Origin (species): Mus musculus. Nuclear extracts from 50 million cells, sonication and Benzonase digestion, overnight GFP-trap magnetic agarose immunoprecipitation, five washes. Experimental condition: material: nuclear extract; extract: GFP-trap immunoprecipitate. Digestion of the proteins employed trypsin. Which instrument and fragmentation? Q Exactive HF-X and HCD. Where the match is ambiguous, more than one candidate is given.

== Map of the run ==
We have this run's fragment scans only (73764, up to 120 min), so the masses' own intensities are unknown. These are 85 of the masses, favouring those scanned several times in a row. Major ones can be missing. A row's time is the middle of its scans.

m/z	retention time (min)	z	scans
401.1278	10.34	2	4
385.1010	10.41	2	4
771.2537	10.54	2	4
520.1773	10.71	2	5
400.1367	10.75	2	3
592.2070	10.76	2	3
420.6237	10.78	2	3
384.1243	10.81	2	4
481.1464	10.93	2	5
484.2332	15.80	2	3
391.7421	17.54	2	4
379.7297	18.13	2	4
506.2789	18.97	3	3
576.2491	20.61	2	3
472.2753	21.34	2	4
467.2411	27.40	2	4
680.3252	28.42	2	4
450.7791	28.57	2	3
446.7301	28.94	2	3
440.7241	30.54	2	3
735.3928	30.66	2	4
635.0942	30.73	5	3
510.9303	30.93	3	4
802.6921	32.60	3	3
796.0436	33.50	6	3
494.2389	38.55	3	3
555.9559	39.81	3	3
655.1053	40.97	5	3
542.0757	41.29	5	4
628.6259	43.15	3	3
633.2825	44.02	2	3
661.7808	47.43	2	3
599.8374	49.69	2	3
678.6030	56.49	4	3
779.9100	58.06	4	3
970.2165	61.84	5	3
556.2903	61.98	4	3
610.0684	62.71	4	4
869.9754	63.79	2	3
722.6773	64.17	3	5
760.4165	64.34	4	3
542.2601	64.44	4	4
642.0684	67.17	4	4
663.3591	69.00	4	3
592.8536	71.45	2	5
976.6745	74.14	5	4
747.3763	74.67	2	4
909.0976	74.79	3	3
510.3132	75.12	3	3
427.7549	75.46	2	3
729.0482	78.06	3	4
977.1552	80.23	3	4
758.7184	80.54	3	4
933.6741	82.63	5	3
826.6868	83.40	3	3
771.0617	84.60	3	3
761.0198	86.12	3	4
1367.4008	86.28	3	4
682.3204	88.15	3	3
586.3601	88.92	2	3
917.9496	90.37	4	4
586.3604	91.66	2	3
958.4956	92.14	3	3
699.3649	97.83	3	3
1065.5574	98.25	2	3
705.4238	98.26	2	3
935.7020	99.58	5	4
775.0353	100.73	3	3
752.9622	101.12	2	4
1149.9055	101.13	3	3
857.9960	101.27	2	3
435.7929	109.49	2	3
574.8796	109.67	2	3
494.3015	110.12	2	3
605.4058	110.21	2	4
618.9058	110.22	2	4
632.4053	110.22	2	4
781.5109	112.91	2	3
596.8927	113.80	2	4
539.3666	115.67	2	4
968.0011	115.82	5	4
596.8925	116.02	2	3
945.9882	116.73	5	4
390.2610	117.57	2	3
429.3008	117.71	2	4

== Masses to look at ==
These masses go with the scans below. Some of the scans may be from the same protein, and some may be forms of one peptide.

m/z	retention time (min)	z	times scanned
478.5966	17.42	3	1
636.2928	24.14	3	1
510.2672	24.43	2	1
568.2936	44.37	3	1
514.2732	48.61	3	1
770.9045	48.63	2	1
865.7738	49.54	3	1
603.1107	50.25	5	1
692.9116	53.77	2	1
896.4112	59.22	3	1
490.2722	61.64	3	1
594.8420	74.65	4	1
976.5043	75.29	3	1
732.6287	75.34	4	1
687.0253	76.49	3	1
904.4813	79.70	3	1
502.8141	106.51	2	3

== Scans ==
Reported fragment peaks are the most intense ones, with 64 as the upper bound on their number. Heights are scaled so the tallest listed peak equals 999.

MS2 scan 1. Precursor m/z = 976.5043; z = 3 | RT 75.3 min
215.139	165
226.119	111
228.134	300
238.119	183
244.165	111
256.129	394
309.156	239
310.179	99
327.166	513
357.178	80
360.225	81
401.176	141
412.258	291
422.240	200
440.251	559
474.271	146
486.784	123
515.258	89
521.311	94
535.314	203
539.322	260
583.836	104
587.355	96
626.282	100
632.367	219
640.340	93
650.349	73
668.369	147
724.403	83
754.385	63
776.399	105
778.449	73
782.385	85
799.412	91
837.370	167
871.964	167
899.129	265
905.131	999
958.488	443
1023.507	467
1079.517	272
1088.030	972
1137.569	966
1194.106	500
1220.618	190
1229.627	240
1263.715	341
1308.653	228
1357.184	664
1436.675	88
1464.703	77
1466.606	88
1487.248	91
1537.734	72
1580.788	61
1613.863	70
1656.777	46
Candidates: {"TIPGTALVEMGDEYAVERAVTHLNNVK": "confident"}
Protein: Heterogeneous nuclear ribonucleoprotein L-like (Hnrnpll, Q921F4)
Ions assigned:
b2 215.14
internal LN 228.13
internal PGT-18 238.12
internal PGT 256.13
internal PGTA 327.17
y3 360.23
internal PGTAL 440.25
y4 474.27
internal PGTALV 539.32
y5 587.36
y6 724.40
y15^2 871.96
y25^3 905.13
y18^2 1023.51
y19-17^2 1079.52
y19^2 1088.03
y20^2 1137.57
y21^2 1194.11
y22-18^2 1220.62
y22^2 1229.63
y24^2 1308.65
y25^2 1357.18
y14 1613.86

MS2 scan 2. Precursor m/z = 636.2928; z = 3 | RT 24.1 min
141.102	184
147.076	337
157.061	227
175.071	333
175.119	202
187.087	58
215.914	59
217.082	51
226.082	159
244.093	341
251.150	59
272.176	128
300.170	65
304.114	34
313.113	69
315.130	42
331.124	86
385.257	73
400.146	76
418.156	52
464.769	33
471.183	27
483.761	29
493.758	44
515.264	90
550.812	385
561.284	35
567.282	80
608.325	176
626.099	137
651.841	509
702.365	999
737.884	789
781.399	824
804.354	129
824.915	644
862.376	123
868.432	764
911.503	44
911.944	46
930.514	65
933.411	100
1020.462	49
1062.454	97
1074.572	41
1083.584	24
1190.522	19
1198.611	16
Candidates: {"LWDSSQKEAGGSGGNNGSR": "probable"}
Protein: Nucleus accumbens-associated protein 1 (Nacc1, Q7TSZ8)
Ions assigned:
y1 175.12
a2 272.18
b2 300.17
y17^2 804.35
y10 862.38
y11 933.41
y12 1062.45

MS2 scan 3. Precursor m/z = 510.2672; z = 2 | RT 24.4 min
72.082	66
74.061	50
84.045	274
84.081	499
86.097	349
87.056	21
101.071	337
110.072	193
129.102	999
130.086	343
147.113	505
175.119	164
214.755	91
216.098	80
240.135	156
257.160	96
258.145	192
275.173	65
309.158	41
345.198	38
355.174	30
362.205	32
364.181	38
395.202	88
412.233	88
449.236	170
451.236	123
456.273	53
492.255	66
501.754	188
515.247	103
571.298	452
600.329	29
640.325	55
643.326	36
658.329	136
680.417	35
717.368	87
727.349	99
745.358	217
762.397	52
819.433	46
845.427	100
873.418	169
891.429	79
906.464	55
Candidates: {"RLWDSSQK": "confident"}
Protein: Nucleus accumbens-associated protein 1 (Nacc1, Q7TSZ8)
Ions assigned:
immonium Q-17 84.05
immonium K-17 84.08
immonium L/I 86.10
immonium Q 101.07
y1-18 129.10
y1-17 130.09
y1 147.11
internal SQ 216.10
y2-18 257.16
y2-17 258.15
y2 275.17
y3 362.21
b6-18^2 364.18
y4 449.24
b3 456.27
prec-17^2 501.75
b4 571.30
b5-18 640.33
b5 658.33
a6 717.37
b6-18 727.35
b6 745.36
y7-18 845.43
b7 873.42

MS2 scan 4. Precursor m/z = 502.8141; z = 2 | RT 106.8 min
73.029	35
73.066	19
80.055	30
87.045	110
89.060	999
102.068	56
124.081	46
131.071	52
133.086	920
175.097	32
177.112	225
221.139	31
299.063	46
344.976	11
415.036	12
Candidates: none found

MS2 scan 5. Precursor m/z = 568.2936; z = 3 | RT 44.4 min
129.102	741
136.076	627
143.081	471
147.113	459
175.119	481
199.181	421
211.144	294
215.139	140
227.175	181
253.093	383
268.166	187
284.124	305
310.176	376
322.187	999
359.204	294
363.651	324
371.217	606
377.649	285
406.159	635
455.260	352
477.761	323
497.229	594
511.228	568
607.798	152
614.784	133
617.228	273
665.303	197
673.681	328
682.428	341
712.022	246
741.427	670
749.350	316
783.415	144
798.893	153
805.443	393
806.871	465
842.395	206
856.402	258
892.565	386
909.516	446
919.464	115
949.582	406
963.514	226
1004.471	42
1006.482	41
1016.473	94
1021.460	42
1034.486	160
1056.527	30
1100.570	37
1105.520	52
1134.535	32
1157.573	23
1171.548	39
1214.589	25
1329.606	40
Candidates: {"HDGYGSHGPLLPLPSR": "confident"}
Protein: Heterogeneous nuclear ribonucleoprotein L-like (Hnrnpll, Q921F4)
Ions assigned:
immonium Y 136.08
y1 175.12
b2 253.09
internal GPL 268.17
y3 359.20
b7^2 377.65
b8^2 406.16
y4-17 455.26
b10^2 511.23
b6 617.23
y6 682.43
y15^2 783.42
y8 892.57
y9 949.58
b11 1134.54

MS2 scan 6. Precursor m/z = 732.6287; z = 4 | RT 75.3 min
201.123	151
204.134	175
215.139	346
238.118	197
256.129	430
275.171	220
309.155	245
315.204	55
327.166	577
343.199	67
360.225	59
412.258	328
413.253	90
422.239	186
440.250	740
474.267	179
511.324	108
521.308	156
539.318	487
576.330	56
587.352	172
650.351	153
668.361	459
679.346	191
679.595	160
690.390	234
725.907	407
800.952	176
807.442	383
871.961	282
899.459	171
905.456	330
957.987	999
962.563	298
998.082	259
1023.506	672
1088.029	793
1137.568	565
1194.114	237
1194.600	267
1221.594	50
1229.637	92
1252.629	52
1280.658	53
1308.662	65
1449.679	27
Same neutral mass as scan 1, at another charge and at about the same time. Recurring here: scan 1's y5, y15^2, y18^2, y19^2, y20^2, y21^2, y22^2 and y24^2.
Candidates: {"TIPGTALVEMGDEYAVERAVTHLNNVK": "confident"}
Protein: Heterogeneous nuclear ribonucleoprotein L-like (Hnrnpll, Q921F4)
Ions assigned:
internal VT 201.12
b2 215.14
internal PGT-18 238.12
internal PGT 256.13
internal PGTA 327.17
y3-17 343.20
y3 360.23
internal PGTAL 440.25
y4 474.27
internal PGTALV 539.32
y10^2 576.33
y5 587.35
y12^2 690.39
y13^2 725.91
y14^2 807.44
y15^2 871.96
y17^2 957.99
y18^2 1023.51
y19^2 1088.03
y20^2 1137.57
y21^2 1194.11
y22^2 1229.64
y24^2 1308.66

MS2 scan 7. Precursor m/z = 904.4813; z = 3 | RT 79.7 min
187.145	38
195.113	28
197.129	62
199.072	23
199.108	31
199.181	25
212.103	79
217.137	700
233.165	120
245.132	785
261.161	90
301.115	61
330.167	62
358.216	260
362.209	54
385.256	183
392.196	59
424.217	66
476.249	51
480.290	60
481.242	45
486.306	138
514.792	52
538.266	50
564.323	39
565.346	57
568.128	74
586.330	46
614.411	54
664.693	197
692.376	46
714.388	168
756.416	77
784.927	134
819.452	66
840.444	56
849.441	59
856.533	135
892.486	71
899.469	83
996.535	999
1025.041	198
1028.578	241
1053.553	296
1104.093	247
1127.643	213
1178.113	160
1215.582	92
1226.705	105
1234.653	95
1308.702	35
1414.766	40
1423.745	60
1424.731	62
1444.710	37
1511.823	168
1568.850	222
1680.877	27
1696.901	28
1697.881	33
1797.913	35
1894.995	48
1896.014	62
Candidates: {"IMLFTGGPPTQGPGMVVGDELKTPIR": "confident"}
Protein: Protein transport protein Sec23B (Sec23b, Q9D662)
Ions assigned:
internal PP 195.11
internal PT 199.11
internal GGP 212.10
a2 217.14
internal LF-28 233.17
b2 245.13
internal LF 261.16
b3 358.22
internal LFT 362.21
y3 385.26
internal PPTQ 424.22
internal PPTQG 481.24
y4 486.31
y9^2 514.79
internal PTQGPG 538.27
y10^2 564.32
y14^2 756.42
y15^2 784.93
y16-17^2 840.44
y7 856.53
y17^2 899.47
y19^2 996.54
y20^2 1025.04
y9 1028.58
y21^2 1053.55
y22^2 1104.09
y10 1127.64
y11 1226.71
y13 1414.77
y14 1511.82
y15 1568.85
y16 1696.90
y18 1895.00
y18 M+1 1896.01

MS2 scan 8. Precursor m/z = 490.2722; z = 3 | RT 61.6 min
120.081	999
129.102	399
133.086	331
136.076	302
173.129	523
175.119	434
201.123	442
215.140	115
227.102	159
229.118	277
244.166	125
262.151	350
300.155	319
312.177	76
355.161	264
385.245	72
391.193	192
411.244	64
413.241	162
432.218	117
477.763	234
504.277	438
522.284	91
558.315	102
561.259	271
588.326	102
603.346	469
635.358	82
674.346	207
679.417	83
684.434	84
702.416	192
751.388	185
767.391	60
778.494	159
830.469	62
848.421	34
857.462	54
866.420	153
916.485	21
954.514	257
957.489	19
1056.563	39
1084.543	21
Candidates: {"VEALPEQVVLESR": "confident"}
Protein: Nucleus accumbens-associated protein 1 (Nacc1, Q7TSZ8)
Ions assigned:
y1 175.12
a2 201.12
b2 229.12
y2 262.15
b3 300.16
internal PEQ 355.16
a4 385.25
y3 391.19
b4 413.24
y4 504.28
y5 603.35
y6 702.42
b7 767.39
y7 830.47
y9 1056.56

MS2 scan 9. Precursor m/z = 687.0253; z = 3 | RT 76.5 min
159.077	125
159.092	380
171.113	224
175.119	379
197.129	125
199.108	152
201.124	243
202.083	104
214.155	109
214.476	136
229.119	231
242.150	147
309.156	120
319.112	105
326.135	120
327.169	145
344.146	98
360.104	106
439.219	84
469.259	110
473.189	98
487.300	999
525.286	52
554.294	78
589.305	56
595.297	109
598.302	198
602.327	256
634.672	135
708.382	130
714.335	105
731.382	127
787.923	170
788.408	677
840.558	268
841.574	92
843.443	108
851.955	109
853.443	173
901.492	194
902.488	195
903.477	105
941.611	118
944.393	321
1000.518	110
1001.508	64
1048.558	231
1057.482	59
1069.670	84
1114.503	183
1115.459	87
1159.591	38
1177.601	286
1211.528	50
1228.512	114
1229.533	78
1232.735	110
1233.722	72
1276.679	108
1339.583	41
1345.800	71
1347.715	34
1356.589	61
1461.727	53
Candidates: {"ASPTQLNAVEFLWDPSKR": "confident"}
Protein: Transcription factor CP2-like protein 1 (Tfcp2l1, Q3UNW5)
Ions assigned:
b2 159.08
immonium W 159.09
internal AV 171.11
y1 175.12
internal PT 199.11
internal VE-28 201.12
internal QL-28 214.16
internal VE 229.12
internal QL 242.15
internal PTQ-18 309.16
internal PTQ 327.17
y4 487.30
internal PTQLN 554.29
y9^2 589.31
y5 602.33
y12^2 731.38
y13^2 787.92
y6 788.41
y14-17^2 843.44
y14^2 851.96
y7 901.49
y7 M+1 902.49
y8 1048.56
y9-18 1159.59
y9 1177.60
y10 1276.68
y11 1347.72

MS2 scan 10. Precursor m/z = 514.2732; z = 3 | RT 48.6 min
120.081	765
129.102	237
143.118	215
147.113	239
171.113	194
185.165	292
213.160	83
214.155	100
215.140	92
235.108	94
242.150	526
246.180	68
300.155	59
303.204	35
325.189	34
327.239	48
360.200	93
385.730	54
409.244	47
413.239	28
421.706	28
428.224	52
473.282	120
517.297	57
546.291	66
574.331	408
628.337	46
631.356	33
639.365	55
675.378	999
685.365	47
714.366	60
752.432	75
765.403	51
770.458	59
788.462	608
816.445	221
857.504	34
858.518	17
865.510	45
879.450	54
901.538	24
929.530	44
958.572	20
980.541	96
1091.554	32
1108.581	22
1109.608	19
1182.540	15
Candidates: {"LGDFQDLNTKYVK": "confident"}
Protein: Transcription factor CP2-like protein 1 (Tfcp2l1, Q3UNW5)
Ions assigned:
immonium F 120.08
y1-18 129.10
a2 143.12
y1 147.11
b2 171.11
y2 246.18
y3 409.24
y9-17^2 546.29
y10^2 628.34
y12^2 714.37
y6 752.43
y7 865.51
y8 980.54

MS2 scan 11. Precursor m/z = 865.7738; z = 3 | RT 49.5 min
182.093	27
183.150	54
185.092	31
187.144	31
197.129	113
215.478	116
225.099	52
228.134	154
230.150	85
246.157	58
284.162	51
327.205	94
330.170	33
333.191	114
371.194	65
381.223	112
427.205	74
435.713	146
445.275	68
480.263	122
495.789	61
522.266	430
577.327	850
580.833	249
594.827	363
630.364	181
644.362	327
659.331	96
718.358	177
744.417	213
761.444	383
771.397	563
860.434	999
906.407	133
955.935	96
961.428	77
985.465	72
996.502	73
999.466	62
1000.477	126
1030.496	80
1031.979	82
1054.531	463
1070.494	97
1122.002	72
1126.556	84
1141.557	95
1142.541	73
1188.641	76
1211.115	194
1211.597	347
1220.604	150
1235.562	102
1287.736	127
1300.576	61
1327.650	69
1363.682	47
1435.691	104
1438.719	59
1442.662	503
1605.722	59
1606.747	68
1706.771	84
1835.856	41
Candidates: {"LNVIRNDNDSWDYTKPYLGRR": "confident"}
Protein: Heterogeneous nuclear ribonucleoprotein L-like (Hnrnpll, Q921F4)
Ions assigned:
b2 228.13
internal TK 230.15
b3 327.21
y6^2 381.22
y7^2 445.28
y8^2 495.79
y9^2 577.33
y6-17 744.42
y6 761.44
y12^2 771.40
y16^2 1000.48
b9 1054.53
y18-17^2 1126.56
b10 1141.56
b20^2 1211.12
b11 1327.65
b12 1442.66
b13 1605.72
b14 1706.77

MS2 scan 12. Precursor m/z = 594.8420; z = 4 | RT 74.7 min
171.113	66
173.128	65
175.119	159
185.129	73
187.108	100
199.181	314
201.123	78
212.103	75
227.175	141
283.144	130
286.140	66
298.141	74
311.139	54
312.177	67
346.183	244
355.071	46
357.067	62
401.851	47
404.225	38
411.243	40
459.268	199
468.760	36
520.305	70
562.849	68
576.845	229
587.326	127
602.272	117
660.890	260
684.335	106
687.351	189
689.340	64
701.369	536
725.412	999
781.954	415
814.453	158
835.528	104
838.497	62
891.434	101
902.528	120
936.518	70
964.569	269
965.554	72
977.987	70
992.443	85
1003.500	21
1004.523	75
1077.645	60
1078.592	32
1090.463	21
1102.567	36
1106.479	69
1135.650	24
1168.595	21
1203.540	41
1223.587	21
Candidates: {"IRVRQDLASLPAELINQIGNR": "confident"}
Protein: Nucleus accumbens-associated protein 1 (Nacc1, Q7TSZ8)
Ions assigned:
internal SL-28 173.13
y1 175.12
internal LA 185.13
internal LI-28 199.18
internal SL 201.12
internal LI 227.18
internal PAE 298.14
y3 346.18
y4 459.27
b9^2 520.31
b10^2 576.85
y5 587.33
b12^2 660.89
y6 701.37
b13^2 725.41
b14^2 781.95
y7 814.45
b15^2 838.50
b10-17 1135.65
Another precursor seems to contribute: GLDVEDVKFVINYDYPNSSEDYVHR, charge 5, m/z 595.48; its peaks: b2 171.11, b3 286.14, y2 312.18, y3 411.24, y5 689.34, y8 992.44, y9 1106.48, y10 1203.54

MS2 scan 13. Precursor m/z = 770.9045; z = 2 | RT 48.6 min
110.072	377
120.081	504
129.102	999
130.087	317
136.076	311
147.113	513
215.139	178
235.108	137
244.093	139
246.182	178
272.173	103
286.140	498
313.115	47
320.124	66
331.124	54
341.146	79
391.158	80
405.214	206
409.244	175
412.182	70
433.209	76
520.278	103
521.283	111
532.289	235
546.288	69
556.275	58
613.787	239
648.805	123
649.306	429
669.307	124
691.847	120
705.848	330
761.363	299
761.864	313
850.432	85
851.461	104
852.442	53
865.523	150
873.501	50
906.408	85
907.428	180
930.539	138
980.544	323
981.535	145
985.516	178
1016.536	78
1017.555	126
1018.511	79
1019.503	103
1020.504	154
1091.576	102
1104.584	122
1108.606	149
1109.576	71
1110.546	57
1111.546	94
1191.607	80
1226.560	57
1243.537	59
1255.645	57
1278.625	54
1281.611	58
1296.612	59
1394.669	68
Same neutral mass as scan 10, at another charge and at about the same time. Recurring here: that scan's y1, y2, y3, y7 and y8.
Candidates: {"LGDFQDLNTKYVK": "confident"}
Protein: Transcription factor CP2-like protein 1 (Tfcp2l1, Q3UNW5)
Ions assigned:
immonium F 120.08
y1-18 129.10
y1-17 130.09
immonium Y 136.08
y1 147.11
y2 246.18
b3 286.14
internal GDF 320.12
a4 405.21
y3 409.24
b4 433.21
y9-17^2 546.29
y12-17^2 705.85
y7 865.52
y8 980.54
y9-17 1091.58
y9 1108.61

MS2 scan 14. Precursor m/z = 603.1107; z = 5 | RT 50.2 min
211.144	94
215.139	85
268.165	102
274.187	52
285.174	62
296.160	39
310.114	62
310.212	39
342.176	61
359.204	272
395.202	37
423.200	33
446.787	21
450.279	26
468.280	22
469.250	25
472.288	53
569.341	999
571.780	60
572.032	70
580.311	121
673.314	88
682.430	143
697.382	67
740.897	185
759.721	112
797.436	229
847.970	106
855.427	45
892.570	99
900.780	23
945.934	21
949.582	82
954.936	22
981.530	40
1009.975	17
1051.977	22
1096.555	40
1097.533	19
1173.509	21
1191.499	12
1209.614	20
Against scan 5, this peptide measures about 1308.66 Da heavier. Shared peaks include scan 5's y3, y6, y8 and y9.
Candidates: {"QAILGDHPSSFRHDGYGSHGPLLPLPSR": "probable"}
Protein: Heterogeneous nuclear ribonucleoprotein L-like (Hnrnpll, Q921F4)
Ions assigned:
internal PL 211.14
internal GPL 268.17
y5^2 285.17
b3-17 296.16
internal GDH 310.11
y3-17 342.18
y3 359.20
internal LGDH 423.20
y8^2 446.79
y4 472.29
y5 569.34
b6-18 580.31
y6 682.43
y13^2 697.38
y21^3 759.72
y8 892.57
y9 949.58
b18-17^2 954.94
b20-17^2 1051.98

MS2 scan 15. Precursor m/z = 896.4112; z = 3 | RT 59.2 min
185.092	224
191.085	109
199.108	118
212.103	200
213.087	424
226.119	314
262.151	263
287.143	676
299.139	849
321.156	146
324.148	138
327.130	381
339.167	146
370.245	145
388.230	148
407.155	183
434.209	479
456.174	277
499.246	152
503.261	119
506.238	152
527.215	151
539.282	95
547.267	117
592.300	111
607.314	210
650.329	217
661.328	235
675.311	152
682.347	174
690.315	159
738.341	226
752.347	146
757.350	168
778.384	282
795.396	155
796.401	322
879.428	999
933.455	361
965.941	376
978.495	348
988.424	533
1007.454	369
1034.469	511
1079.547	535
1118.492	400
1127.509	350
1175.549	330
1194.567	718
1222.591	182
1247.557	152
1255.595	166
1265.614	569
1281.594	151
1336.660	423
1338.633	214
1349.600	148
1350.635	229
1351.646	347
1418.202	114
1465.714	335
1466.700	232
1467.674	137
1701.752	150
Candidates: {"(+42.01)-MLFWHTQPEHYNQHNSGSYLR": "confident"}
Protein: Transcription factor CP2-like protein 1 (Tfcp2l1, Q3UNW5)
Ions assigned:
b2 287.14
b3 434.21
b10^2 675.31
y6 682.35
y12^2 738.34
b5 757.35
y7-18 778.38
y7 796.40
y8 933.46
y16^2 965.94
y17^2 1034.47
y18-18^2 1118.49
y18^2 1127.51
y10 1175.55
y11 1338.63
b10 1349.60
y14 1701.75

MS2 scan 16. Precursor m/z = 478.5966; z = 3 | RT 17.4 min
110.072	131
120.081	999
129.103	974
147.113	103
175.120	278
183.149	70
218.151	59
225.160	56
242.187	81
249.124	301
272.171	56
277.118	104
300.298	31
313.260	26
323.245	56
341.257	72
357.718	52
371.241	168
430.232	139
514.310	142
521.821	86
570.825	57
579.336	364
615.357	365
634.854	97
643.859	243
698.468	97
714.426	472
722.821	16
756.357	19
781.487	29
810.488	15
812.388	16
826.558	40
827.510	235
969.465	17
Candidates: {"FEDSEKAKKPVR": "confident"}
Protein: Signal recognition particle receptor subunit alpha (Srpra, Q9DBG7)
Ions assigned:
immonium F 120.08
y1 175.12
a2 249.12
b2 277.12
y3 371.24
y9^2 521.82
y10-17^2 570.83
y10^2 579.34
y11-18^2 634.85
y11^2 643.86
y6 698.47
y7 826.56

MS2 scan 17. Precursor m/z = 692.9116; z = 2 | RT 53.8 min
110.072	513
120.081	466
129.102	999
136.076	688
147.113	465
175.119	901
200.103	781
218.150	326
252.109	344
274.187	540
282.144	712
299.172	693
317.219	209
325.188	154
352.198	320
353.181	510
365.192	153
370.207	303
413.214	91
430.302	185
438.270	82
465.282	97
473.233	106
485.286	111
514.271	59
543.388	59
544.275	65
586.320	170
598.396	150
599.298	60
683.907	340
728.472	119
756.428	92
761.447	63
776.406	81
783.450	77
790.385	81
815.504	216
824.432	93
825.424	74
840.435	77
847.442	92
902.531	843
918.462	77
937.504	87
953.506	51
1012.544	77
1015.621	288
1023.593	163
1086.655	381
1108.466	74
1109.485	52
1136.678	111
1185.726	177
Candidates: {"QAVAISSGQILVAK": "confident"}
Protein: YEATS domain-containing protein 2 (Yeats2, Q3TUF7)
Ions assigned:
y1-18 129.10
y1 147.11
b2 200.10
y2 218.15
b3-17 282.14
b3 299.17
y3 317.22
b4-18 352.20
b4-17 353.18
b4 370.21
y4 430.30
b5-18 465.28
y5 543.39
prec-18^2 683.91
y7 728.47
y8 815.50
b9-18 824.43
y9 902.53
b10-18 937.50
y10 1015.62
y11 1086.66
y12 1185.73

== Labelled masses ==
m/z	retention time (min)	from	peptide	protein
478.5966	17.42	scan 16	FEDSEKAKKPVR	Srpra
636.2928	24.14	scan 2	LWDSSQKEAGGSGGNNGSR	Nacc1
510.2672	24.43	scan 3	RLWDSSQK	Nacc1
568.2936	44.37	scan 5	HDGYGSHGPLLPLPSR	Hnrnpll
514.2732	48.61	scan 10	LGDFQDLNTKYVK	Tfcp2l1
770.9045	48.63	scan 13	LGDFQDLNTKYVK	Tfcp2l1
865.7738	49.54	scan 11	LNVIRNDNDSWDYTKPYLGRR	Hnrnpll
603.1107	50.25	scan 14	QAILGDHPSSFRHDGYGSHGPLLPLPSR	Hnrnpll
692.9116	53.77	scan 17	QAVAISSGQILVAK	Yeats2
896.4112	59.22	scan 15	(+42.01)-MLFWHTQPEHYNQHNSGSYLR	Tfcp2l1
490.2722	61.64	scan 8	VEALPEQVVLESR	Nacc1
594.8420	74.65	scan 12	IRVRQDLASLPAELINQIGNR	Nacc1
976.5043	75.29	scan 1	TIPGTALVEMGDEYAVERAVTHLNNVK	Hnrnpll
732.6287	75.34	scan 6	TIPGTALVEMGDEYAVERAVTHLNNVK	Hnrnpll
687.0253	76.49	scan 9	ASPTQLNAVEFLWDPSKR	Tfcp2l1
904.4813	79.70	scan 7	IMLFTGGPPTQGPGMVVGDELKTPIR	Sec23b
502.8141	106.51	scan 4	unknown	-

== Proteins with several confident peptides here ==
- Scans 1, 5, 6, 11 and 14: 4 peptides of Heterogeneous nuclear ribonucleoprotein L-like (Hnrnpll, Q921F4). These scans cover residues 296-316, 325-352 and 419-445 of its 591 residues.
- Scans 2, 3, 8 and 12: 4 peptides of Nucleus accumbens-associated protein 1 (Nacc1, Q7TSZ8). These scans cover residues 183-202, 305-317 and 320-340 of its 514 residues.
- Scans 9, 10, 13 and 15: 3 peptides of Transcription factor CP2-like protein 1 (Tfcp2l1, Q3UNW5). These scans cover residues 1-21, 85-97 and 145-162 of its 479 residues.